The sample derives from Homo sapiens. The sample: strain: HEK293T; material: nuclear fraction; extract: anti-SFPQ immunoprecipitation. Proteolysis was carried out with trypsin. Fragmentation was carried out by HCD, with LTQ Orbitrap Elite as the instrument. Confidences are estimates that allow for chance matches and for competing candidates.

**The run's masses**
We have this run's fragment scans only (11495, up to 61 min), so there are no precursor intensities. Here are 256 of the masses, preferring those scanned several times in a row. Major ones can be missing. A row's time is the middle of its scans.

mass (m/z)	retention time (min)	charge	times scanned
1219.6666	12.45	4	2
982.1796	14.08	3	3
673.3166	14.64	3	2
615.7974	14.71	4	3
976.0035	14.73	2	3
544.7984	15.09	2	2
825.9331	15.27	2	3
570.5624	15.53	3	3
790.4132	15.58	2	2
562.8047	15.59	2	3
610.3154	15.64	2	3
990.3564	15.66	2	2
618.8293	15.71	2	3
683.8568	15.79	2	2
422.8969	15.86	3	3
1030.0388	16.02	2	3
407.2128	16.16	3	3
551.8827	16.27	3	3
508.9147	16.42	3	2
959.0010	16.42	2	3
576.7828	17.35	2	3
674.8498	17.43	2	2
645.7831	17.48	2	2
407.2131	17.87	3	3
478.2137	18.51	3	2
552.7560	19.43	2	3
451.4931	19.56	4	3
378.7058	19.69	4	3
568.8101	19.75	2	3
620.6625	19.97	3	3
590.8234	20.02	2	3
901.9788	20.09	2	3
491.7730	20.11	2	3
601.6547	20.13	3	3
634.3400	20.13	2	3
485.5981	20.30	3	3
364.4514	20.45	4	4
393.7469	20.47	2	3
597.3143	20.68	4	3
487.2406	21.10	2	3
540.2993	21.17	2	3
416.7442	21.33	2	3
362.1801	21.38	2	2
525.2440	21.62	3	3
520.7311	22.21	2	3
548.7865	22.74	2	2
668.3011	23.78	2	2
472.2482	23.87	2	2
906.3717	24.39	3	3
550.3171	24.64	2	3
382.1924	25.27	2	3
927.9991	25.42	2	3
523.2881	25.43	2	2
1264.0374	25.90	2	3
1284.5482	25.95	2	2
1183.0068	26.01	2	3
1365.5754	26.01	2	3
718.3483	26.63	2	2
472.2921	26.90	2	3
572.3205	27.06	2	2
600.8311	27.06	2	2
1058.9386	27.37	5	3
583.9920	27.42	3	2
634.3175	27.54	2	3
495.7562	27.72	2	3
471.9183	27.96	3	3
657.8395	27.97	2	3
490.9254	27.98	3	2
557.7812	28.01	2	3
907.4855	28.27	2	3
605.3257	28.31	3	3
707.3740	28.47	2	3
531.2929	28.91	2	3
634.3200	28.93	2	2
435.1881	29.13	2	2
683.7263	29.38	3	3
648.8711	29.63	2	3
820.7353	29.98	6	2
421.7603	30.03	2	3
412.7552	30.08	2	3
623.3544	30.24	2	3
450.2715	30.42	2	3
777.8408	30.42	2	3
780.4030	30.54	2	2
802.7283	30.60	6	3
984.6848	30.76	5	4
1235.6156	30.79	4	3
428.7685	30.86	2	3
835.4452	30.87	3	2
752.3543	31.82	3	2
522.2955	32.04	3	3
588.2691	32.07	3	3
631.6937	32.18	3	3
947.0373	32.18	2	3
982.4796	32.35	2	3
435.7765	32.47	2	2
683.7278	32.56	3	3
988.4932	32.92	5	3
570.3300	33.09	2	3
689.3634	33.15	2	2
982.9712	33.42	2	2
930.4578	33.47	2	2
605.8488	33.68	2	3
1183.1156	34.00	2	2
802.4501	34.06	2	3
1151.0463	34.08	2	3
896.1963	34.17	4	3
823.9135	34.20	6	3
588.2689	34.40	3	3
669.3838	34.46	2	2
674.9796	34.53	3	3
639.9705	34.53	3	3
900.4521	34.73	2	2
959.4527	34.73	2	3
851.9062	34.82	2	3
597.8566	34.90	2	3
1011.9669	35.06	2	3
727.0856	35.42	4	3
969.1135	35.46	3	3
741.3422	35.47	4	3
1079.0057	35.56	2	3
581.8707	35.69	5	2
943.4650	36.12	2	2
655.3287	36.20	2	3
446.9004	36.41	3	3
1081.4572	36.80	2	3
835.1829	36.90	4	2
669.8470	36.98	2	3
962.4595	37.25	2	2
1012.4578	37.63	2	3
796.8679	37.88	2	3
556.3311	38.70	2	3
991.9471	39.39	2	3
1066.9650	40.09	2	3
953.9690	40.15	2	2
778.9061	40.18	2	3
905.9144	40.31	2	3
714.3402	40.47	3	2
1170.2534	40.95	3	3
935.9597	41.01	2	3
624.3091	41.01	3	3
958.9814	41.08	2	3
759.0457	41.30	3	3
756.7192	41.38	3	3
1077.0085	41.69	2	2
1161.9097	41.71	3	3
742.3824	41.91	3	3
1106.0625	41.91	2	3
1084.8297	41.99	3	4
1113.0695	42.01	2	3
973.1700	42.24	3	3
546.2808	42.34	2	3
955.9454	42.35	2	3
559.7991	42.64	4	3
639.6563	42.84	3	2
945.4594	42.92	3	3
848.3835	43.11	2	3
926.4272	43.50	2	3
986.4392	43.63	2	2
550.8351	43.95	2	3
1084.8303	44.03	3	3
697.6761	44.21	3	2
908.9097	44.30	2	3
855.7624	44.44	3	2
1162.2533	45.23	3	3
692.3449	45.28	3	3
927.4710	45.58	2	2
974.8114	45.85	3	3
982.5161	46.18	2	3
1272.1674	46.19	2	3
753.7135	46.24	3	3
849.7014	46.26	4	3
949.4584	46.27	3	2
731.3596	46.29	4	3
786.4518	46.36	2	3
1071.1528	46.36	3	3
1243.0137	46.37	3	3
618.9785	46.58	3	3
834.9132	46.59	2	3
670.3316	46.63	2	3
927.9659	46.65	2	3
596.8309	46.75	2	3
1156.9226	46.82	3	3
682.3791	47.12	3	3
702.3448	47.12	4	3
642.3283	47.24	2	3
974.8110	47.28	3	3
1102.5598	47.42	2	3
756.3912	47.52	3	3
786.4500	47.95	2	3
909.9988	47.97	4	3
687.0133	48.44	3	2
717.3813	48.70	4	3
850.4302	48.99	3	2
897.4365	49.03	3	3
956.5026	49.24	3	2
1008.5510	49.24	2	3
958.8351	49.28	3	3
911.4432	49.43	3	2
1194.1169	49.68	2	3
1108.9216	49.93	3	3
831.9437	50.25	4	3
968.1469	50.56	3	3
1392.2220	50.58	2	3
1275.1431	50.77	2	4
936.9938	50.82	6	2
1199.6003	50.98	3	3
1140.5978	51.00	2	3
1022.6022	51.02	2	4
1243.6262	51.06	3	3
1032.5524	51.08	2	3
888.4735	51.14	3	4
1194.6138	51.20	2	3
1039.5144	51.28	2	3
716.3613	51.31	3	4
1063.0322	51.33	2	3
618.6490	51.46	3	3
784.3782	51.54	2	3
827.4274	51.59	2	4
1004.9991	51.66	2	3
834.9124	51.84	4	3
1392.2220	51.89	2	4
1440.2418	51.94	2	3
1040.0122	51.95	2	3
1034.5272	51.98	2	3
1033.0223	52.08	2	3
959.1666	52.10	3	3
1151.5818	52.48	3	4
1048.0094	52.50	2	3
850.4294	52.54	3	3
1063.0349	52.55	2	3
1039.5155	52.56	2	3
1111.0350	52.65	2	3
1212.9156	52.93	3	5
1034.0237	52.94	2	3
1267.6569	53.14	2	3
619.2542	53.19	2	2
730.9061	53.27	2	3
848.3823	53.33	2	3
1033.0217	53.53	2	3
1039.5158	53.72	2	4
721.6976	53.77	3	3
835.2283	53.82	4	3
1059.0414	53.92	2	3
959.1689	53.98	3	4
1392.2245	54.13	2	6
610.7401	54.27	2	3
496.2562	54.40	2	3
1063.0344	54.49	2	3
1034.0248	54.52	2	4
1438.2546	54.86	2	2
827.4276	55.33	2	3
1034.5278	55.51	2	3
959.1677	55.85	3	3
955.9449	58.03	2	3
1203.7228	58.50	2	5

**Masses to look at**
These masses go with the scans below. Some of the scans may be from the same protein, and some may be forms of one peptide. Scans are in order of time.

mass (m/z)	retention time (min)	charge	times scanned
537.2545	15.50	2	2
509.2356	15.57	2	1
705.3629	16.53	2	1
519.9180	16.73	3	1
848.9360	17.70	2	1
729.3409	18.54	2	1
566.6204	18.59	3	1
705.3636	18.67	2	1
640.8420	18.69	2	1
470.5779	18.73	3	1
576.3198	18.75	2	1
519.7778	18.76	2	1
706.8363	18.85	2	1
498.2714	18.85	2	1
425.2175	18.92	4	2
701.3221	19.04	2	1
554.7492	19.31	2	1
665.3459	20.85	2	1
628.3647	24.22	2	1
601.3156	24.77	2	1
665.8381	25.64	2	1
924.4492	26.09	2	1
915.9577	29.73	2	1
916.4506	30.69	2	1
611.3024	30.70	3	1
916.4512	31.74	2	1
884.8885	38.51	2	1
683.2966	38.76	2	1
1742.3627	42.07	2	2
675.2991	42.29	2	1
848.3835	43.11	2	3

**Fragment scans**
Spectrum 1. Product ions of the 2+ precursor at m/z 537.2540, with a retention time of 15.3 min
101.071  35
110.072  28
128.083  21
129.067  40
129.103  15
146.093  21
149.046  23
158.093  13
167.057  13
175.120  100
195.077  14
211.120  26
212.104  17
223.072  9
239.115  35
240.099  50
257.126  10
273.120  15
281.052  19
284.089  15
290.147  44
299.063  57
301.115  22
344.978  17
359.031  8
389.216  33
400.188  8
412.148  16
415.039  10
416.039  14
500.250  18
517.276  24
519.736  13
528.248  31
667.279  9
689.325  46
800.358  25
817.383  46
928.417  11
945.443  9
Ions assigned:
| m/z | ion |
|---|---|
| 101.071 | a1 |
| 158.093 | y1-NH3 |
| 175.120 | y1 |
| 239.115 | b2-H2O |
| 240.099 | b2-NH3 |
| 257.126 | b2 |
| 273.120 | y2-NH3 |
| 290.147 | y2 |
| 301.115 | QD[+57.0215] internal |
| 389.216 | y3 |
| 400.188 | y6-H2O^2 |
| 500.250 | y4-NH3 |
| 517.276 | y4 |
| 528.248 | precursor-H2O^2 |
| 667.279 | b5-H2O |
| 689.325 | y5 |
| 800.358 | y6-NH3 |
| 817.383 | y6 |
| 928.417 | y7-NH3 |
| 945.443 | y7 |
Interpretation: QQQD[+57.0215]QVDR
Confidence in the match: probable
Protein: Non-POU domain-containing octamer-binding protein (NONO, Q15233)

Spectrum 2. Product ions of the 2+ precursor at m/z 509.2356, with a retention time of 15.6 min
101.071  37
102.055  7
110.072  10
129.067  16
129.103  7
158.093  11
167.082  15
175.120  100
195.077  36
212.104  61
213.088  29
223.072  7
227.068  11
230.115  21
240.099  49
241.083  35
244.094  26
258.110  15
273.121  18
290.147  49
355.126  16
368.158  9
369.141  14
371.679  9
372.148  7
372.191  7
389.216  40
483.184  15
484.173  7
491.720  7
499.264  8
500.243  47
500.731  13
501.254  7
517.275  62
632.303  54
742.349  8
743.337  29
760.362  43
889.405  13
Against scan 1, this peptide measures about 56.04 Da lighter. The peaks in common include that scan's y1, y2, y3 and y4. Shifted by that mass: that scan's y7 to 889.405.
Ions assigned:
| m/z | ion |
|---|---|
| 101.071 | a1 |
| 158.093 | y1-NH3 |
| 175.120 | y1 |
| 230.115 | a2 |
| 240.099 | b2-H2O |
| 241.083 | b2-NH3 |
| 244.094 | QD internal |
| 258.110 | b2 |
| 273.121 | y2-NH3 |
| 290.147 | y2 |
| 368.158 | b3-H2O |
| 369.141 | b3-NH3 |
| 371.679 | y6-H2O^2 |
| 372.191 | y3-NH3 |
| 389.216 | y3 |
| 483.184 | b4-H2O |
| 484.173 | b4-NH3 |
| 499.264 | y4-H2O |
| 517.275 | y4 |
| 632.303 | y5 |
| 742.349 | y6-H2O |
| 743.337 | y6-NH3 |
| 760.362 | y6 |
| 889.405 | y7 |
Interpretation: QQ[+0.9840]QDQVDR
Confidence in the match: probable
Protein: Non-POU domain-containing octamer-binding protein (NONO, Q15233)

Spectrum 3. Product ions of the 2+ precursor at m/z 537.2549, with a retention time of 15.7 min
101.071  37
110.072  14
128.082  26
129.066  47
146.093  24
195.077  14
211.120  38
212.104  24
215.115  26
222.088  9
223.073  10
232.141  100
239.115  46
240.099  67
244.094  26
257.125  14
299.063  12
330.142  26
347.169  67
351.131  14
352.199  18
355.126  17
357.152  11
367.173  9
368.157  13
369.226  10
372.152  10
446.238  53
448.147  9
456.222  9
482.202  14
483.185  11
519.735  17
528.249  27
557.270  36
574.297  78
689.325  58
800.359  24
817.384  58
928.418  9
Ions assigned: nothing assigned
Interpretation: none found

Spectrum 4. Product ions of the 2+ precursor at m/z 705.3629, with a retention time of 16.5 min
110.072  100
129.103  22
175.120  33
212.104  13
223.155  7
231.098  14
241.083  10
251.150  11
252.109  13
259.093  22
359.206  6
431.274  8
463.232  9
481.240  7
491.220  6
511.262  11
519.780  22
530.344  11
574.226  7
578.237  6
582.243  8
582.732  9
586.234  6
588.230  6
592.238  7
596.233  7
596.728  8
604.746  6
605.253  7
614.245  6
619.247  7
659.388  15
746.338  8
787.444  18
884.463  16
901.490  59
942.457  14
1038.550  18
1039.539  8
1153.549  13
Ions assigned:
| m/z | ion |
|---|---|
| 110.072 | imm. H |
| 175.120 | y1 |
| 223.155 | LH-CO internal |
| 231.098 | a2 |
| 241.083 | b2-H2O |
| 251.150 | LH internal |
| 252.109 | HN internal |
| 259.093 | b2 |
| 431.274 | y3 |
| 511.262 | y8-NH3^2 |
| 519.780 | y8^2 |
| 530.344 | y4 |
| 659.388 | y5 |
| 787.444 | y6 |
| 884.463 | y7-NH3 |
| 901.490 | y7 |
| 1038.550 | y8 |
Interpretation: EELHNQEVQKR
Confidence in the match: confident
Protein: Non-POU domain-containing octamer-binding protein (NONO, Q15233)

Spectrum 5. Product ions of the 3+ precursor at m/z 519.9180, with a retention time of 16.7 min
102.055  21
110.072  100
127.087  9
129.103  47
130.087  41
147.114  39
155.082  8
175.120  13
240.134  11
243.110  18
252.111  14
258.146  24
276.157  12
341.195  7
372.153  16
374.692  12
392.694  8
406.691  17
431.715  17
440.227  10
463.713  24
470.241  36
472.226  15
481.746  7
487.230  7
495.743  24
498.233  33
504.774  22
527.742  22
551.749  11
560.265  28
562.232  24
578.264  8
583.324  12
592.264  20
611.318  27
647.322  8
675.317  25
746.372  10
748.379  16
Ions assigned:
| m/z | ion |
|---|---|
| 102.055 | imm. E |
| 110.072 | imm. H |
| 129.103 | y1-H2O |
| 130.087 | y1-NH3 |
| 147.114 | y1 |
| 243.110 | NQ internal |
| 252.111 | HN internal |
| 258.146 | y2-H2O |
| 276.157 | y2 |
| 372.153 | NQE internal |
| 406.691 | b6^2 |
| 463.713 | b7^2 |
| 498.233 | b4-CH4SO |
| 527.742 | b8^2 |
| 562.232 | b4 |
| 592.264 | b9^2 |
| 611.318 | b5-CH4SO |
| 647.322 | a5 |
| 675.317 | b5 |
| 746.372 | y6 |
| 748.379 | b6-CH4SO |
Interpretation: RM[+15.9949]EELHNQEVQ[+0.9840]K
Confidence in the match: confident
Protein: Non-POU domain-containing octamer-binding protein (NONO, Q15233)

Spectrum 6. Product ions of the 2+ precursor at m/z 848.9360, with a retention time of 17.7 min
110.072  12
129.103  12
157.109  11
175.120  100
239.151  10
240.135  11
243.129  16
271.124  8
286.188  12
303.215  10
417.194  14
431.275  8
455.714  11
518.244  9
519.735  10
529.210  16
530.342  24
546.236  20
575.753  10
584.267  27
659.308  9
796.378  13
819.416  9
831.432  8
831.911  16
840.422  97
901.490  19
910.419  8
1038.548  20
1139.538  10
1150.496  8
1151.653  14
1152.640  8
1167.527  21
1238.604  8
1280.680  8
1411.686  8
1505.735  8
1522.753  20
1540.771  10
Against scan 4, this peptide measures about 287.15 Da heavier. Shared peaks include scan 4's y1, y3, y4, y7 and y8. Shifted by that mass: scan 4's b2 to 546.236 (b4 here).
Ions assigned:
| m/z | ion |
|---|---|
| 110.072 | imm. H |
| 157.109 | y1-H2O |
| 175.120 | y1 |
| 271.124 | b2-NH3 |
| 286.188 | y2-NH3 |
| 303.215 | y2 |
| 417.194 | b3 |
| 431.275 | y3 |
| 455.714 | b7^2 |
| 518.244 | a4 |
| 529.210 | b4-NH3 |
| 530.342 | y4 |
| 546.236 | b4 |
| 575.753 | b9-NH3^2 |
| 584.267 | b9^2 |
| 796.378 | b6 |
| 840.422 | precursor-NH3^2 |
| 901.490 | y7 |
| 910.419 | b7 |
| 1038.548 | y8 |
| 1139.538 | a9 |
| 1150.496 | b9-NH3 |
| 1167.527 | b9 |
| 1280.680 | y10 |
| 1505.735 | b12-NH3 |
| 1522.753 | b12 |
| 1540.771 | y12 |
Interpretation: RMEELHNQEVQKR
Confidence in the match: confident
Protein: Non-POU domain-containing octamer-binding protein (NONO, Q15233)

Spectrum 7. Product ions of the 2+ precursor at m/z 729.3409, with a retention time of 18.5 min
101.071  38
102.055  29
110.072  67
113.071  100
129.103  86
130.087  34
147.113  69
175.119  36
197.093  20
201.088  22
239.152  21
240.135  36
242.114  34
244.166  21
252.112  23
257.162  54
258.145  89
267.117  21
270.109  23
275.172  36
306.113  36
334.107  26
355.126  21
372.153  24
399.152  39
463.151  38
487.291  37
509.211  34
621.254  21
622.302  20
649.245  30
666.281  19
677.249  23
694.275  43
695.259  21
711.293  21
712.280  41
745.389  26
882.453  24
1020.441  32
Ions assigned:
| m/z | ion |
|---|---|
| 101.071 | imm. Q |
| 102.055 | imm. E |
| 110.072 | imm. H |
| 129.103 | y1-H2O |
| 130.087 | y1-NH3 |
| 147.113 | y1 |
| 257.162 | y2-H2O |
| 258.145 | y2-NH3 |
| 270.109 | b2-CH4SO |
| 275.172 | y2 |
| 306.113 | a2 |
| 334.107 | b2 |
| 372.153 | NQE internal |
| 399.152 | b3-CH4SO |
| 463.151 | b3 |
| 509.211 | HNQE internal |
| 745.389 | y6 |
| 882.453 | y7 |
| 1020.441 | b8-CH4SO |
Interpretation: M[+15.9949]E[+57.0215]ELHNQEVQK
Confidence in the match: likely
Protein: Non-POU domain-containing octamer-binding protein (NONO, Q15233), if the peptide is right

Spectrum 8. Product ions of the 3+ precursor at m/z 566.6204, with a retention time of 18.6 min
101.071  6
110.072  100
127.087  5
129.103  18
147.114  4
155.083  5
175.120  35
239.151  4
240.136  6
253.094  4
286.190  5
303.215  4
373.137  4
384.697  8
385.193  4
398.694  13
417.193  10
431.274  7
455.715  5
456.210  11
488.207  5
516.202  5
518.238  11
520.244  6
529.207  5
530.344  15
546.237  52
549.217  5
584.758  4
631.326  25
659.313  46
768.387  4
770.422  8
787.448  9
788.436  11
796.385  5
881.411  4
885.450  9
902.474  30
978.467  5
Compared with scan 6, this peptide measures about 0.98 Da heavier. Shared peaks include scan 6's b3, b4, b6, y1, y2, y3 and y4. Moved by the same mass, divided by the ion's charge: scan 6's b7^2 to 456.210, b9^2 to 584.758, y7 to 902.474.
Ions assigned:
| m/z | ion |
|---|---|
| 101.071 | imm. Q |
| 110.072 | imm. H |
| 175.120 | y1 |
| 253.094 | HN[+0.9840] internal |
| 286.190 | y2-NH3 |
| 303.215 | y2 |
| 373.137 | N[+0.9840]QE internal |
| 398.694 | b6^2 |
| 417.193 | b3 |
| 431.274 | y3 |
| 456.210 | b7^2 |
| 518.238 | a4 |
| 529.207 | b4-NH3 |
| 530.344 | y4 |
| 546.237 | b4 |
| 584.758 | b9^2 |
| 768.387 | a6 |
| 770.422 | y6-NH3 |
| 787.448 | y6 |
| 796.385 | b6 |
| 885.450 | y7-NH3 |
| 902.474 | y7 |
Interpretation: RMEELHN[+0.9840]QEVQKR
Confidence in the match: likely
Runners-up: RMEELHNQ[+0.9840]EVQKR (unlikely)
Too few site-determining ions to place the modification firmly.
Protein: Non-POU domain-containing octamer-binding protein (NONO, Q15233)

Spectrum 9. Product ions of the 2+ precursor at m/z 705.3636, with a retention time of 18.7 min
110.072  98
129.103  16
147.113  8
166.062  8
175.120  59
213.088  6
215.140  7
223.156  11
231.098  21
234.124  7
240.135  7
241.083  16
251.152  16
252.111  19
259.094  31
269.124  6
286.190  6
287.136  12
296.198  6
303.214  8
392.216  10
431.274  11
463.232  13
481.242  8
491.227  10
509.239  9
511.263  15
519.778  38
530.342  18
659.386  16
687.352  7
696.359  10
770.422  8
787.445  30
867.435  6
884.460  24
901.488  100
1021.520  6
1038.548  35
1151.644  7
The same precursor as scan 4, but 2 min later. The peaks in common include scan 4's y1, y3, y4, y5, y6, y7, y8 and y8^2.
Ions assigned:
| m/z | ion |
|---|---|
| 110.072 | imm. H |
| 175.120 | y1 |
| 223.156 | LH-CO internal |
| 231.098 | a2 |
| 241.083 | b2-H2O |
| 251.152 | LH internal |
| 252.111 | HN internal |
| 259.094 | b2 |
| 286.190 | y2-NH3 |
| 303.214 | y2 |
| 431.274 | y3 |
| 481.242 | a4 |
| 491.227 | b4-H2O |
| 509.239 | b4 |
| 511.263 | y8-NH3^2 |
| 519.778 | y8^2 |
| 530.342 | y4 |
| 659.386 | y5 |
| 696.359 | precursor-H2O^2 |
| 770.422 | y6-NH3 |
| 787.445 | y6 |
| 884.460 | y7-NH3 |
| 901.488 | y7 |
| 1021.520 | y8-NH3 |
| 1038.548 | y8 |
Interpretation: EELHNQEVQKR
Confidence in the match: confident
Protein: Non-POU domain-containing octamer-binding protein (NONO, Q15233)

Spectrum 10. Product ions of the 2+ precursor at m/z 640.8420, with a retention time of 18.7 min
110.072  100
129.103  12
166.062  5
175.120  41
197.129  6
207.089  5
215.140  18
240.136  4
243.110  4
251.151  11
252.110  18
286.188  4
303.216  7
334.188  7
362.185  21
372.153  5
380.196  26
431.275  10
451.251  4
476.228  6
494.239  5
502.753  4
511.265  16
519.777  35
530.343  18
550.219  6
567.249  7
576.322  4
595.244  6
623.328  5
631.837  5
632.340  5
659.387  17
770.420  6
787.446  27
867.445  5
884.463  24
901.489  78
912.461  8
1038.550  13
Against scan 4, this peptide measures about 129.04 Da lighter. Recurring here: scan 4's y1, y3, y4, y5, y6, y7, y8 and y8^2.
Ions assigned:
| m/z | ion |
|---|---|
| 110.072 | imm. H |
| 175.120 | y1 |
| 215.140 | a2 |
| 243.110 | NQ internal |
| 251.151 | LH internal |
| 252.110 | HN internal |
| 286.188 | y2-NH3 |
| 303.216 | y2 |
| 362.185 | b3-H2O |
| 372.153 | NQE internal |
| 380.196 | b3 |
| 431.275 | y3 |
| 451.251 | y7^2 |
| 476.228 | b4-H2O |
| 494.239 | b4 |
| 511.265 | y8-NH3^2 |
| 519.777 | y8^2 |
| 530.343 | y4 |
| 576.322 | y9^2 |
| 631.837 | precursor-H2O^2 |
| 632.340 | precursor-H2O^2 M+1 |
| 659.387 | y5 |
| 770.420 | y6-NH3 |
| 787.446 | y6 |
| 884.463 | y7-NH3 |
| 901.489 | y7 |
| 1038.550 | y8 |
Interpretation: ELHNQEVQKR
Confidence in the match: confident
Protein: Non-POU domain-containing octamer-binding protein (NONO, Q15233)

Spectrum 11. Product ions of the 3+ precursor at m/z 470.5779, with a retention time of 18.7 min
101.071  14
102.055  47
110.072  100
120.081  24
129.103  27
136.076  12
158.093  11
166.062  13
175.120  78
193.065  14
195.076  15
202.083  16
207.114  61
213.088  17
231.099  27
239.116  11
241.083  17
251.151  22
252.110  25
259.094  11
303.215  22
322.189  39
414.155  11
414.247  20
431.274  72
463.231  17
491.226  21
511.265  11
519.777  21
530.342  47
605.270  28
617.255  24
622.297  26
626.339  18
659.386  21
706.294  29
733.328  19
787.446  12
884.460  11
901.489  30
The same neutral mass as scan 4, at another charge, but 2 min later. Shared peaks include scan 4's b2, y1, y3, y4, y5, y6, y7 and y8^2.
Ions assigned:
| m/z | ion |
|---|---|
| 101.071 | imm. Q |
| 102.055 | a1 |
| 110.072 | imm. H |
| 158.093 | y1-NH3 |
| 175.120 | y1 |
| 231.099 | a2 |
| 241.083 | b2-H2O |
| 251.151 | LH internal |
| 252.110 | HN internal |
| 259.094 | b2 |
| 303.215 | y2 |
| 414.247 | y3-NH3 |
| 431.274 | y3 |
| 491.226 | b4-H2O |
| 511.265 | y8-NH3^2 |
| 519.777 | y8^2 |
| 530.342 | y4 |
| 605.270 | b5-H2O |
| 659.386 | y5 |
| 733.328 | b6-H2O |
| 787.446 | y6 |
| 884.460 | y7-NH3 |
| 901.489 | y7 |
Interpretation: EELHNQEVQKR
Confidence in the match: confident
Protein: Non-POU domain-containing octamer-binding protein (NONO, Q15233)

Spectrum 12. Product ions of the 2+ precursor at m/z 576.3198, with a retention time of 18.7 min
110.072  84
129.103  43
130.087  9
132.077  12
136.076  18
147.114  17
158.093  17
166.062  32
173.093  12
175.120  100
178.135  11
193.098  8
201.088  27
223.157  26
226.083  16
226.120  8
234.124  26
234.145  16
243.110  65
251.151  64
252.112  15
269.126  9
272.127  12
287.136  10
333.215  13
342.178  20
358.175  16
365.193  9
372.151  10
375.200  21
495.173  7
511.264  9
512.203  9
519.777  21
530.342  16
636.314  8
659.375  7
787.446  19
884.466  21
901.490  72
Against scan 10, this peptide measures about 129.04 Da lighter. Recurring here: that scan's y1, y4, y6, y7 and y8^2. Moved by the same mass: scan 10's b3 to 251.151 (b2 here), b4 to 365.193 (b3 here).
Ions assigned:
| m/z | ion |
|---|---|
| 110.072 | imm. H |
| 158.093 | y1-NH3 |
| 175.120 | y1 |
| 223.157 | a2 |
| 243.110 | NQ internal |
| 251.151 | b2 |
| 252.112 | HN internal |
| 365.193 | b3 |
| 372.151 | NQE internal |
| 511.264 | y8-NH3^2 |
| 519.777 | y8^2 |
| 530.342 | y4 |
| 787.446 | y6 |
| 884.466 | y7-NH3 |
| 901.490 | y7 |
Interpretation: LHNQEVQKR
Confidence in the match: confident
Protein: Non-POU domain-containing octamer-binding protein (NONO, Q15233)

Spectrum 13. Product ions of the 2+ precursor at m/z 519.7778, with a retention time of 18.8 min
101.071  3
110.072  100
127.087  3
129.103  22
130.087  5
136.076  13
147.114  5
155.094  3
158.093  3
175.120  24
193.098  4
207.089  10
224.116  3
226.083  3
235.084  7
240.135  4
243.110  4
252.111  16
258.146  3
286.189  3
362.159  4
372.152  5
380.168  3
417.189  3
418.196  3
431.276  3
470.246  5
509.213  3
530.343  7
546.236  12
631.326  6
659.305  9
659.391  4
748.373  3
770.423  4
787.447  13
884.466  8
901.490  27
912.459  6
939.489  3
Compared with scan 12, this peptide measures about 113.08 Da lighter. The peaks in common include scan 12's y1, y4, y6 and y7. Shifted by that mass: that scan's b3 to 252.111 (b2 here).
Ions assigned:
| m/z | ion |
|---|---|
| 101.071 | imm. Q |
| 110.072 | imm. H |
| 158.093 | y1-NH3 |
| 175.120 | y1 |
| 224.116 | a2 |
| 235.084 | b2-NH3 |
| 243.110 | NQ internal |
| 252.111 | b2 |
| 286.189 | y2-NH3 |
| 362.159 | b3-H2O |
| 372.152 | NQE internal |
| 380.168 | b3 |
| 431.276 | y3 |
| 509.213 | b4 |
| 530.343 | y4 |
| 659.391 | y5 |
| 770.423 | y6-NH3 |
| 787.447 | y6 |
| 884.466 | y7-NH3 |
| 901.490 | y7 |
Interpretation: HNQEVQKR
Confidence in the match: confident
Protein: Non-POU domain-containing octamer-binding protein (NONO, Q15233)

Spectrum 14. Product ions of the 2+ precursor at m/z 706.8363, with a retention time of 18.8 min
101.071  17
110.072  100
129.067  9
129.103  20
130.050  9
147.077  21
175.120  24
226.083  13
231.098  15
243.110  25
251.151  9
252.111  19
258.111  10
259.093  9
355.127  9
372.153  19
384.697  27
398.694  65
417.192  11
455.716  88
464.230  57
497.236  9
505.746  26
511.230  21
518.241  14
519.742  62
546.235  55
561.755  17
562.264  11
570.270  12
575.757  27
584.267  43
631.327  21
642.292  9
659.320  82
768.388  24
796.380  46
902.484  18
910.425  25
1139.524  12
Against scan 6, this peptide measures about 284.20 Da lighter. Shared peaks include scan 6's b3, b4, b6, b7, b7^2 and b9^2. Moved by the same mass: scan 6's y3 to 147.077 (y1 here).
Ions assigned:
| m/z | ion |
|---|---|
| 101.071 | imm. Q |
| 110.072 | imm. H |
| 129.067 | y1-H2O |
| 130.050 | y1-NH3 |
| 147.077 | y1 |
| 231.098 | EE-CO internal |
| 243.110 | NQ internal |
| 251.151 | LH internal |
| 252.111 | HN internal |
| 258.111 | QE internal |
| 259.093 | EE internal |
| 372.153 | NQE internal |
| 398.694 | b6^2 |
| 417.192 | b3 |
| 455.716 | b7^2 |
| 511.230 | b8-NH3^2 |
| 518.241 | a4 |
| 519.742 | b8^2 |
| 546.235 | b4 |
| 575.757 | b9-NH3^2 |
| 584.267 | b9^2 |
| 631.327 | a5 |
| 642.292 | b5-NH3 |
| 659.320 | b5 |
| 768.388 | a6 |
| 796.380 | b6 |
| 910.425 | b7 |
Interpretation: RMEELHNQEVQ
Confidence in the match: confident
Protein: Non-POU domain-containing octamer-binding protein (NONO, Q15233)

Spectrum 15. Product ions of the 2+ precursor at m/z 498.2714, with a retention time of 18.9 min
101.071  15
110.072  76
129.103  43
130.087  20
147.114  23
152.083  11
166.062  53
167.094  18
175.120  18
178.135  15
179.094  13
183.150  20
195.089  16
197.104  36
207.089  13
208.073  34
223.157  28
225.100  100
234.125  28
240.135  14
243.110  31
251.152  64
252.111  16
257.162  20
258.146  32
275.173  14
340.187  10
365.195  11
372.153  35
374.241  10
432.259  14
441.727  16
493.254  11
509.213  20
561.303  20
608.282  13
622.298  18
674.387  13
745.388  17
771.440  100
Against scan 12, the neutral mass is about 156.10 Da lighter. Recurring here: that scan's b2 and b3. Moved by the same mass, divided by the ion's charge: scan 12's y4 to 374.241 (y3 here), y7 to 745.388 (y6 here), y8^2 to 441.727 (y7^2 here).
Ions assigned:
| m/z | ion |
|---|---|
| 101.071 | imm. Q |
| 110.072 | imm. H |
| 129.103 | y1-H2O |
| 130.087 | y1-NH3 |
| 147.114 | y1 |
| 223.157 | a2 |
| 251.152 | b2 |
| 257.162 | y2-H2O |
| 258.146 | y2-NH3 |
| 275.173 | y2 |
| 365.195 | b3 |
| 372.153 | NQE internal |
| 374.241 | y3 |
| 441.727 | y7^2 |
| 493.254 | b4 |
| 509.213 | HNQE internal |
| 622.298 | b5 |
| 745.388 | y6 |
Interpretation: LHNQEVQK
Confidence in the match: confident
Protein: Non-POU domain-containing octamer-binding protein (NONO, Q15233)

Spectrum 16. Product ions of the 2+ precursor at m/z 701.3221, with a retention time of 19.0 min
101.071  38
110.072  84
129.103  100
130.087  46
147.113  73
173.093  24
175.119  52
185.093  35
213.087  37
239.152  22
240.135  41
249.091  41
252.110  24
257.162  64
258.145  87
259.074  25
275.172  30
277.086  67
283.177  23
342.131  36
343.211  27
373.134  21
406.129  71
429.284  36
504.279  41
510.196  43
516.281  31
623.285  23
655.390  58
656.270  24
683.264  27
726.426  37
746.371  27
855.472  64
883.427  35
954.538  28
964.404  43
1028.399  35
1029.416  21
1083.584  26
Compared with scan 5, the neutral mass is about 156.10 Da lighter. The peaks in common include scan 5's y1 and y6. Moved by the same mass: that scan's b4 to 406.129 (b3 here).
Ions assigned:
| m/z | ion |
|---|---|
| 101.071 | imm. Q |
| 110.072 | imm. H |
| 129.103 | y1-H2O |
| 130.087 | y1-NH3 |
| 147.113 | y1 |
| 213.087 | b2-CH4SO |
| 249.091 | a2 |
| 257.162 | y2-H2O |
| 258.145 | y2-NH3 |
| 259.074 | b2-H2O |
| 275.172 | y2 |
| 277.086 | b2 |
| 342.131 | b3-CH4SO |
| 373.134 | N[+0.9840]QE internal |
| 406.129 | b3 |
| 510.196 | HN[+0.9840]QE internal |
| 656.270 | b5 |
| 746.371 | y6 |
| 883.427 | y7 |
| 964.404 | b8-CH4SO |
| 1028.399 | b8 |
Interpretation: M[+15.9949]EELHN[+0.9840]QEVQK
Confidence in the match: possible
Runners-up: M[+15.9949]EELHNQ[+0.9840]EVQK (possible)
Too few site-determining ions to place the modification firmly.
Protein: Non-POU domain-containing octamer-binding protein (NONO, Q15233)

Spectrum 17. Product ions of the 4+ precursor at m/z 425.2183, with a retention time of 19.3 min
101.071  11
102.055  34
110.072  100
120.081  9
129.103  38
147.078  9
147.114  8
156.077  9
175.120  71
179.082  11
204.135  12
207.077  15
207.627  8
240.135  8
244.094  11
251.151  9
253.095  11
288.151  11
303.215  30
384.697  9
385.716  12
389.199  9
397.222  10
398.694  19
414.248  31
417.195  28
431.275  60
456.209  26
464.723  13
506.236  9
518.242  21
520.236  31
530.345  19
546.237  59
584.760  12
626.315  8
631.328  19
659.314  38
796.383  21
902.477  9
Against scan 6, the neutral mass is about 0.99 Da heavier. Recurring here: scan 6's b3, b4, b6, y1, y2, y3 and y4. Shifted by that mass, divided by the ion's charge: that scan's b7^2 to 456.209, b9^2 to 584.760, y7 to 902.477.
Ions assigned:
| m/z | ion |
|---|---|
| 101.071 | imm. Q |
| 102.055 | imm. E |
| 110.072 | imm. H |
| 175.120 | y1 |
| 207.627 | y3-NH3^2 |
| 244.094 | N[+0.9840]Q internal |
| 251.151 | LH internal |
| 253.095 | HN[+0.9840] internal |
| 288.151 | b2 |
| 303.215 | y2 |
| 385.716 | y6-NH3^2 |
| 389.199 | a3 |
| 398.694 | b6^2 |
| 414.248 | y3-NH3 |
| 417.195 | b3 |
| 431.275 | y3 |
| 456.209 | b7^2 |
| 518.242 | a4 |
| 520.236 | b8^2 |
| 530.345 | y4 |
| 546.237 | b4 |
| 584.760 | b9^2 |
| 796.383 | b6 |
| 902.477 | y7 |
Interpretation: RMEELHN[+0.9840]QEVQKR
Confidence in the match: probable
Runners-up: RMEELHNQ[+0.9840]EVQKR (unlikely)
Too few site-determining ions to place the modification firmly.
Protein: Non-POU domain-containing octamer-binding protein (NONO, Q15233)

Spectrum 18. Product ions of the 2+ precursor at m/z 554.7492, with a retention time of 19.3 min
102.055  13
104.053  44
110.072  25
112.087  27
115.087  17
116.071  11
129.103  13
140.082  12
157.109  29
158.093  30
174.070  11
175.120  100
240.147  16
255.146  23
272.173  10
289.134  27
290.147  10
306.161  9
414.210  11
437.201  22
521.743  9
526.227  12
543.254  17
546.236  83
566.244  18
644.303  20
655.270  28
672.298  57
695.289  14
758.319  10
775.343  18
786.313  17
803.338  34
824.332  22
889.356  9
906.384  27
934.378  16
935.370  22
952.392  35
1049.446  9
Ions assigned:
| m/z | ion |
|---|---|
| 102.055 | imm. E |
| 104.053 | imm. M |
| 112.087 | imm. R-NH3 |
| 157.109 | y1-H2O |
| 158.093 | y1-NH3 |
| 175.120 | y1 |
| 289.134 | y2-NH3 |
| 306.161 | y2 |
| 414.210 | b3 |
| 437.201 | y3 |
| 526.227 | b4-NH3 |
| 543.254 | b4 |
| 546.236 | precursor-NH3^2 |
| 566.244 | y4 |
| 644.303 | a5 |
| 655.270 | b5-NH3 |
| 672.298 | b5 |
| 695.289 | y5 |
| 775.343 | a6 |
| 786.313 | b6-NH3 |
| 803.338 | b6 |
| 824.332 | y6 |
| 906.384 | a7 |
| 934.378 | b7 |
| 935.370 | y7-NH3 |
| 952.392 | y7 |
Interpretation: RQQ[+0.9840]EEMMR
Confidence in the match: probable
Runners-up: RQ[+0.9840]QEEMMR (unlikely)
Too few site-determining ions to place the modification firmly.
Protein: Non-POU domain-containing octamer-binding protein (NONO, Q15233)

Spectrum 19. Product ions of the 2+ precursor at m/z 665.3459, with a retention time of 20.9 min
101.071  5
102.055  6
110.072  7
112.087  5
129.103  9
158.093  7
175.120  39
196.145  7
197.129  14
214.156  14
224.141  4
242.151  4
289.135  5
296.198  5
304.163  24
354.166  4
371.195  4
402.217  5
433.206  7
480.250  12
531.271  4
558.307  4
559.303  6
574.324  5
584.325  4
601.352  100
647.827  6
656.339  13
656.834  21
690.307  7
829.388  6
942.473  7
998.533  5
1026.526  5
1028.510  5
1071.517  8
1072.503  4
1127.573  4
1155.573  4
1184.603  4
Ions assigned:
| m/z | ion |
|---|---|
| 101.071 | a1 |
| 102.055 | imm. E |
| 112.087 | imm. R-NH3 |
| 158.093 | y1-NH3 |
| 175.120 | y1 |
| 214.156 | a2 |
| 224.141 | b2-H2O |
| 242.151 | b2 |
| 304.163 | y2 |
| 354.166 | b3-NH3 |
| 371.195 | b3 |
| 433.206 | y3 |
| 480.250 | y7^2 |
| 656.339 | precursor-H2O^2 |
| 656.834 | precursor-NH3^2 |
| 690.307 | y5 |
| 829.388 | y6-NH3 |
| 942.473 | y7-NH3 |
| 998.533 | a8 |
| 1026.526 | b8 |
| 1071.517 | y8-NH3 |
| 1127.573 | a9 |
| 1155.573 | b9 |
| 1184.603 | y9-NH3 |
Interpretation: QLELRQEEER
Confidence in the match: confident
Protein: Non-POU domain-containing octamer-binding protein (NONO, Q15233)

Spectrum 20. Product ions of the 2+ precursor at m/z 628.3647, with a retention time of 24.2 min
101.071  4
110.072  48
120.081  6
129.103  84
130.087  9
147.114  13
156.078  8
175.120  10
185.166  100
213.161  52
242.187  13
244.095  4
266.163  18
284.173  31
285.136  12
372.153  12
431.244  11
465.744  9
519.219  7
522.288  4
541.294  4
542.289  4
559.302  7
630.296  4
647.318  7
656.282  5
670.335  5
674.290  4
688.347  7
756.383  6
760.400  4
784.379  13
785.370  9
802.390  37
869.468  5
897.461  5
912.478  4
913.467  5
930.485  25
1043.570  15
Ions assigned:
| m/z | ion |
|---|---|
| 101.071 | imm. Q |
| 110.072 | imm. H |
| 120.081 | imm. F |
| 129.103 | y1-H2O |
| 130.087 | y1-NH3 |
| 147.114 | y1 |
| 185.166 | a2 |
| 213.161 | b2 |
| 242.187 | IK internal |
| 244.095 | NQ[+0.9840] internal |
| 266.163 | y2-H2O |
| 284.173 | y2 |
| 285.136 | FH internal |
| 372.153 | NQ[+0.9840]Q internal |
| 431.244 | y3 |
| 465.744 | y7^2 |
| 519.219 | NQ[+0.9840]QF internal |
| 522.288 | y8^2 |
| 541.294 | y4-H2O |
| 559.302 | y4 |
| 688.347 | y5 |
| 802.390 | y6 |
| 913.467 | y7-NH3 |
| 930.485 | y7 |
| 1043.570 | y8 |
Interpretation: LVIKNQ[+0.9840]QFHK
Confidence in the match: probable
Protein: Non-POU domain-containing octamer-binding protein (NONO, Q15233)

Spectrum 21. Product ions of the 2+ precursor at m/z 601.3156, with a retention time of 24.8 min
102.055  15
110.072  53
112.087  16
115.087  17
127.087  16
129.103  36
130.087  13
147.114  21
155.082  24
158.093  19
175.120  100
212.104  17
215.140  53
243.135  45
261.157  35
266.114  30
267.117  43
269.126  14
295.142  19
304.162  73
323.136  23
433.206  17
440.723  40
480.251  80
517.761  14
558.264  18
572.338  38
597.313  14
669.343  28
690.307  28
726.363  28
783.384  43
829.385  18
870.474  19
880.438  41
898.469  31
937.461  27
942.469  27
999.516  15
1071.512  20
Compared with scan 19, the neutral mass is about 128.06 Da lighter. The peaks in common include that scan's y1, y2, y3, y5 and y7^2. Shifted by that mass: scan 19's b3 to 243.135 (b2 here), b8 to 898.469 (b7 here).
Ions assigned:
| m/z | ion |
|---|---|
| 102.055 | imm. E |
| 112.087 | imm. R-NH3 |
| 158.093 | y1-NH3 |
| 175.120 | y1 |
| 215.140 | a2 |
| 243.135 | b2 |
| 304.162 | y2 |
| 433.206 | y3 |
| 480.251 | y7^2 |
| 690.307 | y5 |
| 829.385 | y6-NH3 |
| 870.474 | a7 |
| 898.469 | b7 |
| 942.469 | y7-NH3 |
| 1071.512 | y8-NH3 |
Interpretation: LELRQEEER
Confidence in the match: confident
Protein: Non-POU domain-containing octamer-binding protein (NONO, Q15233)

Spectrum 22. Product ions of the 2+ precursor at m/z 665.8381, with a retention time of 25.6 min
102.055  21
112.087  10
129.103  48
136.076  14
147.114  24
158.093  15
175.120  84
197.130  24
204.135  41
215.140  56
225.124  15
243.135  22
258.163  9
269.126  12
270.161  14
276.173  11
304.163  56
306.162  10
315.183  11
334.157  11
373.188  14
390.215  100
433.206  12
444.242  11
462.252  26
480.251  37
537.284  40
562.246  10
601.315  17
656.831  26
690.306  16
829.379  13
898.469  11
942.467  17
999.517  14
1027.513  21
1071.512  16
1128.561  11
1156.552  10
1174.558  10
Against scan 19, this peptide measures about 0.98 Da heavier. The peaks in common include scan 19's y1, y2, y3, y5 and y7^2. Shifted by that mass: that scan's b2 to 243.135, b8 to 1027.513, b9 to 1156.552.
Ions assigned:
| m/z | ion |
|---|---|
| 102.055 | a1 |
| 112.087 | imm. R-NH3 |
| 158.093 | y1-NH3 |
| 175.120 | y1 |
| 215.140 | a2 |
| 225.124 | b2-H2O |
| 243.135 | b2 |
| 304.163 | y2 |
| 433.206 | y3 |
| 480.251 | y7^2 |
| 562.246 | y4 |
| 601.315 | y9^2 |
| 656.831 | precursor-H2O^2 |
| 690.306 | y5 |
| 829.379 | y6-NH3 |
| 898.469 | b7 |
| 942.467 | y7-NH3 |
| 999.517 | a8 |
| 1027.513 | b8 |
| 1071.512 | y8-NH3 |
| 1128.561 | a9 |
| 1156.552 | b9 |
Interpretation: Q[+0.9840]LELRQEEER
Confidence in the match: confident
Protein: Non-POU domain-containing octamer-binding protein (NONO, Q15233)

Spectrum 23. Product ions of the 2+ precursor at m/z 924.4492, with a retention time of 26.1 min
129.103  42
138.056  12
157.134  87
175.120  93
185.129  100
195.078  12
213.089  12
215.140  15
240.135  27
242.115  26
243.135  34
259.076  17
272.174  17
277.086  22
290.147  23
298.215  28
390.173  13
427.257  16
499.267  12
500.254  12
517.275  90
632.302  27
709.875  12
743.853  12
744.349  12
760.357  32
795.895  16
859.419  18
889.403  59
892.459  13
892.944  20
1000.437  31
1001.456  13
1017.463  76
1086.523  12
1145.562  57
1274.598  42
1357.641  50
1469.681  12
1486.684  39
Against scan 2, the neutral mass is about 830.43 Da heavier. Shared peaks include scan 2's y1, y2, y4, y5, y6 and y7.
Ions assigned:
| m/z | ion |
|---|---|
| 157.134 | a2 |
| 175.120 | y1 |
| 185.129 | b2 |
| 215.140 | IE-CO internal |
| 243.135 | IE internal |
| 259.076 | EM[+15.9949]-H2O internal |
| 277.086 | EM[+15.9949] internal |
| 290.147 | y2 |
| 298.215 | b3 |
| 390.173 | IEM[+15.9949] internal |
| 427.257 | b4 |
| 499.267 | y4-H2O |
| 517.275 | y4 |
| 632.302 | y5 |
| 760.357 | y6 |
| 889.403 | y7 |
| 1000.437 | y8-NH3 |
| 1017.463 | y8 |
| 1145.562 | y9 |
| 1274.598 | y10 |
| 1357.641 | y11-CH4SO |
| 1486.684 | y12-CH4SO |
Interpretation: ALIEM[+15.9949]EKQQ[+0.9840]QDQVDR
Confidence in the match: probable
Runners-up: ALIEM[+15.9949]EKQQQ[+0.9840]DQVDR (unlikely)
Too few site-determining ions to place the modification firmly.
Protein: Non-POU domain-containing octamer-binding protein (NONO, Q15233)

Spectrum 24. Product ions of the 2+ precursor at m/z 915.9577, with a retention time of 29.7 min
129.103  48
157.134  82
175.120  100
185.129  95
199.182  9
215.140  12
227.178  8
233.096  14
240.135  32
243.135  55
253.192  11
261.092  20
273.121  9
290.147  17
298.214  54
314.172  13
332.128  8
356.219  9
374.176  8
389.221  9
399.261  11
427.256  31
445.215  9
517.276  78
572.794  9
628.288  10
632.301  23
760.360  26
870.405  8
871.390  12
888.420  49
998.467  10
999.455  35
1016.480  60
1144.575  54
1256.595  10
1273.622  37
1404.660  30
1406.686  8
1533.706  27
Relative to scan 1, this peptide measures about 757.41 Da heavier. Recurring here: that scan's y1, y2 and y4.
Ions assigned:
| m/z | ion |
|---|---|
| 157.134 | a2 |
| 175.120 | y1 |
| 185.129 | b2 |
| 199.182 | LI-CO internal |
| 215.140 | IE-CO internal |
| 227.178 | LI internal |
| 233.096 | EM-CO internal |
| 243.135 | IE internal |
| 261.092 | EM internal |
| 273.121 | y2-NH3 |
| 290.147 | y2 |
| 298.214 | b3 |
| 356.219 | LIE internal |
| 374.176 | IEM internal |
| 399.261 | a4 |
| 427.256 | b4 |
| 517.276 | y4 |
| 572.794 | y9^2 |
| 632.301 | y5 |
| 760.360 | y6 |
| 870.405 | y7-H2O |
| 871.390 | y7-NH3 |
| 888.420 | y7 |
| 998.467 | y8-H2O |
| 999.455 | y8-NH3 |
| 1016.480 | y8 |
| 1144.575 | y9 |
| 1256.595 | y10-NH3 |
| 1273.622 | y10 |
| 1404.660 | y11 |
| 1533.706 | y12 |
Interpretation: ALIEMEKQQQDQVDR
Confidence in the match: confident
Protein: Non-POU domain-containing octamer-binding protein (NONO, Q15233)

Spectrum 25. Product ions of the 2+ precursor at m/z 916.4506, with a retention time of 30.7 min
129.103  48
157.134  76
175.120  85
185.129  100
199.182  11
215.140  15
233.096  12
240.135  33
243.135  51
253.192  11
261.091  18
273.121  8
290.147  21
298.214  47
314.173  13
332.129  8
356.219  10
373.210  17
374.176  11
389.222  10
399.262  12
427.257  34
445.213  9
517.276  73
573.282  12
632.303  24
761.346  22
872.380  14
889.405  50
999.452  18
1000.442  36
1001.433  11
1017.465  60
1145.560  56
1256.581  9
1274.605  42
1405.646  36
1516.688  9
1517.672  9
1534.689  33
Against scan 24, the neutral mass is about 0.99 Da heavier. Recurring here: scan 24's b2, b3, b4, y1, y2, y4 and y5. Shifted by that mass, divided by the ion's charge: scan 24's y6 to 761.346, y7 to 889.405, y8 to 1017.465, y9 to 1145.560, y9^2 to 573.282.
Ions assigned:
| m/z | ion |
|---|---|
| 157.134 | a2 |
| 175.120 | y1 |
| 185.129 | b2 |
| 215.140 | IE-CO internal |
| 233.096 | EM-CO internal |
| 243.135 | IE internal |
| 261.091 | EM internal |
| 273.121 | y2-NH3 |
| 290.147 | y2 |
| 298.214 | b3 |
| 356.219 | LIE internal |
| 374.176 | IEM internal |
| 399.262 | a4 |
| 427.257 | b4 |
| 517.276 | y4 |
| 573.282 | y9^2 |
| 632.303 | y5 |
| 761.346 | y6 |
| 872.380 | y7-NH3 |
| 889.405 | y7 |
| 999.452 | y8-H2O |
| 1000.442 | y8-NH3 |
| 1017.465 | y8 |
| 1145.560 | y9 |
| 1274.605 | y10 |
| 1405.646 | y11 |
| 1516.688 | y12-H2O |
| 1517.672 | y12-NH3 |
| 1534.689 | y12 |
Interpretation: ALIEMEKQQQ[+0.9840]DQVDR
Confidence in the match: confident
Protein: Non-POU domain-containing octamer-binding protein (NONO, Q15233)

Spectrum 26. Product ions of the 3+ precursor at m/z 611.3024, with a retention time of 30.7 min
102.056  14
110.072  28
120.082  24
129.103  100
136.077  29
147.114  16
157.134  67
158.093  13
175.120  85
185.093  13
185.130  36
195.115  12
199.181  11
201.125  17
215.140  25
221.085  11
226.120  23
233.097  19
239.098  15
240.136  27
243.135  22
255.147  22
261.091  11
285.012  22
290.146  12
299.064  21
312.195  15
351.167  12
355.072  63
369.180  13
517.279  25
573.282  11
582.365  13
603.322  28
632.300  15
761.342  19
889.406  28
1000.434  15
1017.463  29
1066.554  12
The same neutral mass as scan 25, in a different charge state and at about the same time. Recurring here: scan 25's y1, y2, y4, y5, y6, y7, y8 and y9^2.
Ions assigned:
| m/z | ion |
|---|---|
| 102.056 | imm. E |
| 157.134 | a2 |
| 158.093 | y1-NH3 |
| 175.120 | y1 |
| 185.130 | b2 |
| 290.146 | y2 |
| 517.279 | y4 |
| 573.282 | y9^2 |
| 632.300 | y5 |
| 761.342 | y6 |
| 889.406 | y7 |
| 1000.434 | y8-NH3 |
| 1017.463 | y8 |
Interpretation: ALIEMEKQQQ[+0.9840]DQVDR
Confidence in the match: probable
Protein: Non-POU domain-containing octamer-binding protein (NONO, Q15233)

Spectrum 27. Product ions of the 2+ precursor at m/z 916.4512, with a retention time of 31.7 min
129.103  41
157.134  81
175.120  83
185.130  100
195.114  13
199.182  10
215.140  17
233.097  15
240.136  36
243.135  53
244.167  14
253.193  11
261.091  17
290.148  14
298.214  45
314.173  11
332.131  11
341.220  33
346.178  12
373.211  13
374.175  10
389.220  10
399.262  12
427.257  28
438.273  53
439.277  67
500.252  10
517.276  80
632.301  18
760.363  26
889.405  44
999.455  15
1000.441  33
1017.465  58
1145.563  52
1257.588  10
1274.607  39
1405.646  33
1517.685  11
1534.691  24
The same precursor as scan 25. A modification may sit on another residue here, which would move the fragments between the two sites. The peaks in common include that scan's y4, y5, y7, y8, y9, y10, y11 and y12.
Ions assigned:
| m/z | ion |
|---|---|
| 157.134 | a2 |
| 175.120 | y1 |
| 185.130 | b2 |
| 215.140 | IE-CO internal |
| 233.097 | EM-CO internal |
| 243.135 | IE internal |
| 261.091 | EM internal |
| 290.148 | y2 |
| 298.214 | b3 |
| 374.175 | IEM internal |
| 389.220 | y3 |
| 399.262 | a4 |
| 427.257 | b4 |
| 500.252 | y4-NH3 |
| 517.276 | y4 |
| 632.301 | y5 |
| 760.363 | y6 |
| 889.405 | y7 |
| 999.455 | y8-H2O |
| 1000.441 | y8-NH3 |
| 1017.465 | y8 |
| 1145.563 | y9 |
| 1257.588 | y10-NH3 |
| 1274.607 | y10 |
| 1405.646 | y11 |
| 1534.691 | y12 |
Interpretation: ALIEMEKQQ[+0.9840]QDQVDR
Confidence in the match: probable
Protein: Non-POU domain-containing octamer-binding protein (NONO, Q15233)

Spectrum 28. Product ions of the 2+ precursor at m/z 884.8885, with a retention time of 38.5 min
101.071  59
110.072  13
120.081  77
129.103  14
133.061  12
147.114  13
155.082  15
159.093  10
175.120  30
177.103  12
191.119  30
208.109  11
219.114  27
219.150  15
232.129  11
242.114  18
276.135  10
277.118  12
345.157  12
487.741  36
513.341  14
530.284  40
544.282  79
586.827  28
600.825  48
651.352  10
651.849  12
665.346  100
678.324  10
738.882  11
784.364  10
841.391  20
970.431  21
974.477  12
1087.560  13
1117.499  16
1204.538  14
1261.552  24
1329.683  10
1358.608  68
Ions assigned: nothing assigned
Interpretation: none found

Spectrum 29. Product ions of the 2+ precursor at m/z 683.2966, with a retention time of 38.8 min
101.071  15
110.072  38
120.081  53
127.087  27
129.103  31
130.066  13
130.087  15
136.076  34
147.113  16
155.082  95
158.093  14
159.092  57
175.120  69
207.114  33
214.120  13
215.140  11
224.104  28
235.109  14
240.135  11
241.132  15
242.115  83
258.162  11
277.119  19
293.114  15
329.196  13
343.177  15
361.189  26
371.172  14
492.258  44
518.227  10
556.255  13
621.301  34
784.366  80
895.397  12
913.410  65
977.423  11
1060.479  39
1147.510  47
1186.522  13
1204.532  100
Ions assigned:
| m/z | ion |
|---|---|
| 120.081 | imm. F |
| 127.087 | a2 |
| 136.076 | imm. Y |
| 155.082 | b2 |
| 158.093 | y1-NH3 |
| 175.120 | y1 |
| 214.120 | a3 |
| 224.104 | b3-H2O |
| 242.115 | b3 |
| 329.196 | y3-CH4SO |
| 371.172 | b4-H2O |
| 492.258 | y4-CH4SO |
| 518.227 | b5 |
| 556.255 | y4 |
| 621.301 | y5-CH4SO |
| 784.366 | y6-CH4SO |
| 913.410 | y7-CH4SO |
| 1060.479 | y8-CH4SO |
| 1147.510 | y9-CH4SO |
| 1204.532 | y10-CH4SO |
Interpretation: PGSFEYEYAM[+15.9949]R
Confidence in the match: confident
Protein: Non-POU domain-containing octamer-binding protein (NONO, Q15233)

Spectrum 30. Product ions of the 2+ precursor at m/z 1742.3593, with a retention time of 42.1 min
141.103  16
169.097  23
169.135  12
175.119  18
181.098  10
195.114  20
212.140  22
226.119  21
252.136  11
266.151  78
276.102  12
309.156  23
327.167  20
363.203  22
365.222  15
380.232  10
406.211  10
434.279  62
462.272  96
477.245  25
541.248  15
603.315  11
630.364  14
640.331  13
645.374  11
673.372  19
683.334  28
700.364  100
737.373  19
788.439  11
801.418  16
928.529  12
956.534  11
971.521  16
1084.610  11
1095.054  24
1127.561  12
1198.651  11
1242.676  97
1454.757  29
Ions assigned:
| m/z | ion |
|---|---|
| 175.119 | y1 |
| 226.119 | PAG internal |
| 252.136 | PPG internal |
| 266.151 | PPA internal |
| 276.102 | b3 |
| 309.156 | b4-CH4SO |
| 327.167 | PAGT internal |
| 363.203 | PPAP internal |
| 365.222 | PAPV internal |
| 406.211 | b5-CH4SO |
| 462.272 | PPAPV internal |
| 477.245 | b6-CH4SO |
| 541.248 | b6 |
| 603.315 | y5 |
| 673.372 | b8-CH4SO |
| 683.334 | y6-NH3 |
| 700.364 | y6 |
| 737.373 | b8 |
| 801.418 | y7 |
| 971.521 | y9 |
| 1084.610 | y10 |
| 1242.676 | y12 |
| 1454.757 | y14 |
Interpretation: GAM[+15.9949]PPAPVPAGTPAPPGPATMM[+15.9949]PDGTLGLTPPTTER
Confidence in the match: possible
Runners-up: GAM[+15.9949]PPAPVPAGTPAPPGPATM[+15.9949]MPDGTLGLTPPTTER (possible)
Too few site-determining ions to place the modification firmly.
Protein: Non-POU domain-containing octamer-binding protein (NONO, Q15233)

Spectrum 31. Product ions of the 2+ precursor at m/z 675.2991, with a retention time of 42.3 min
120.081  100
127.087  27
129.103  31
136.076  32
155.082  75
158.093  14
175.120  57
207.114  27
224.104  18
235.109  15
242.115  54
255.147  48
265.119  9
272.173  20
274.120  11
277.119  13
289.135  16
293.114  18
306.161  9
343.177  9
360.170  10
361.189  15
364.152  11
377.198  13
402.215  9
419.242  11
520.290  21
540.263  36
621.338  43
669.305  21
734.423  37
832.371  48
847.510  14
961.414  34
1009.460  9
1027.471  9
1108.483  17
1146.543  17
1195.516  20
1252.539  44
Against scan 29, the neutral mass is about 16.00 Da lighter. The peaks in common include that scan's b2, b3 and y1. Moved by the same mass: scan 29's y4 to 540.263.
Ions assigned:
| m/z | ion |
|---|---|
| 120.081 | imm. F |
| 127.087 | a2 |
| 136.076 | imm. Y |
| 155.082 | b2 |
| 158.093 | y1-NH3 |
| 175.120 | y1 |
| 207.114 | SF-CO internal |
| 224.104 | b3-H2O |
| 235.109 | SF internal |
| 242.115 | b3 |
| 265.119 | EY-CO internal |
| 277.119 | FE internal |
| 289.135 | y2-NH3 |
| 293.114 | EY internal |
| 306.161 | y2 |
| 360.170 | y3-NH3 |
| 364.152 | SFE internal |
| 377.198 | y3 |
| 540.263 | y4 |
| 669.305 | y5 |
| 832.371 | y6 |
| 961.414 | y7 |
| 1108.483 | y8 |
| 1195.516 | y9 |
| 1252.539 | y10 |
Interpretation: PGSFEYEYAMR
Confidence in the match: confident
Protein: Non-POU domain-containing octamer-binding protein (NONO, Q15233)

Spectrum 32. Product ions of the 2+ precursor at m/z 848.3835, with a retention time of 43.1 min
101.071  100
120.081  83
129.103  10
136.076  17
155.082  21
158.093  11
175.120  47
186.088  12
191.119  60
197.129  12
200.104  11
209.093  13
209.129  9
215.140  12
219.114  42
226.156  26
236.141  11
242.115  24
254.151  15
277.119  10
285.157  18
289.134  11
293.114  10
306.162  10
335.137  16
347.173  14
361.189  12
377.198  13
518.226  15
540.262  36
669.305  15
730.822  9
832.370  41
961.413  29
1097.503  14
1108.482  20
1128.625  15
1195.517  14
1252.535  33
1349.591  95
Compared with scan 31, the neutral mass is about 346.17 Da heavier. The peaks in common include scan 31's y3, y4, y5, y6, y7, y8, y9 and y10.
Ions assigned:
| m/z | ion |
|---|---|
| 101.071 | imm. Q |
| 120.081 | imm. F |
| 136.076 | imm. Y |
| 155.082 | PG internal |
| 158.093 | y1-NH3 |
| 175.120 | y1 |
| 191.119 | a2 |
| 200.104 | AQ internal |
| 219.114 | b2 |
| 242.115 | PGS internal |
| 277.119 | FE internal |
| 289.134 | y2-NH3 |
| 293.114 | EY internal |
| 306.162 | y2 |
| 347.173 | b3 |
| 377.198 | y3 |
| 518.226 | PGSFE internal |
| 540.262 | y4 |
| 669.305 | y5 |
| 832.370 | y6 |
| 961.413 | y7 |
| 1108.482 | y8 |
| 1195.517 | y9 |
| 1252.535 | y10 |
| 1349.591 | y11 |
Interpretation: FAQPGSFEYEYAMR
Confidence in the match: confident
Protein: Non-POU domain-containing octamer-binding protein (NONO, Q15233)

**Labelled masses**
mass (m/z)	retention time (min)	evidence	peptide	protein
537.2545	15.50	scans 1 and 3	QQQD[+57.0215]QVDR	NONO
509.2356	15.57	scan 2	QQ[+0.9840]QDQVDR	NONO
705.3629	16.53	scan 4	EELHNQEVQKR	NONO
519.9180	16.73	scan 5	RM[+15.9949]EELHNQEVQ[+0.9840]K	NONO
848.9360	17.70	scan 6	RMEELHNQEVQKR	NONO
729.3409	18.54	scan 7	M[+15.9949]E[+57.0215]ELHNQEVQK (uncertain)	NONO, if the peptide is right
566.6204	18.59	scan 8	RMEELHN[+0.9840]QEVQKR (site uncertain)	NONO
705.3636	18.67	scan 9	EELHNQEVQKR	NONO
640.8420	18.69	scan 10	ELHNQEVQKR	NONO
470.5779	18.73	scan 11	EELHNQEVQKR	NONO
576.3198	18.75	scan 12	LHNQEVQKR	NONO
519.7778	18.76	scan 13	HNQEVQKR	NONO
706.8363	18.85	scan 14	RMEELHNQEVQ	NONO
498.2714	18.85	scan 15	LHNQEVQK	NONO
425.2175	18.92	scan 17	RMEELHN[+0.9840]QEVQKR (site uncertain)	NONO
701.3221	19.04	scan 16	M[+15.9949]EELHN[+0.9840]QEVQK (site uncertain)	NONO
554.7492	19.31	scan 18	RQQ[+0.9840]EEMMR (site uncertain)	NONO
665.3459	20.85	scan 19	QLELRQEEER	NONO
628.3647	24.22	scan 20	LVIKNQ[+0.9840]QFHK	NONO
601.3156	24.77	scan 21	LELRQEEER	NONO
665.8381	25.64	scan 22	Q[+0.9840]LELRQEEER	NONO
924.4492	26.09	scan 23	ALIEM[+15.9949]EKQQ[+0.9840]QDQVDR (site uncertain)	NONO
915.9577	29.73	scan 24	ALIEMEKQQQDQVDR	NONO
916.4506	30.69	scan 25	ALIEMEKQQQ[+0.9840]DQVDR	NONO
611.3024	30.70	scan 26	ALIEMEKQQQ[+0.9840]DQVDR	NONO
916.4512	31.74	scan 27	ALIEMEKQQ[+0.9840]QDQVDR	NONO
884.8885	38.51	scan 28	unknown	-
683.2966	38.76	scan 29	PGSFEYEYAM[+15.9949]R	NONO
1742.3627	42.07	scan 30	GAM[+15.9949]PPAPVPAGTPAPPGPATMM[+15.9949]PDGTLGLTPPTTER (site uncertain)	NONO
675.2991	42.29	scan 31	PGSFEYEYAMR	NONO
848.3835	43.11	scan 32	FAQPGSFEYEYAMR	NONO

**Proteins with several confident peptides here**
- Scans 1, 2, 4, 5, 6, 8, 9, 10, 11, 12, 13, 14, 15, 16, 17, 18, 19, 20, 21, 22, 23, 24, 25, 26, 27, 29, 30, 31 and 32: 18 peptides of Non-POU domain-containing octamer-binding protein (NONO, Q15233). These scans cover residues 240-249, 257-270, 273-287, 325-337, 339-348, 357-364 and 399-434 of its 471 residues. Scan 7 may belong here too.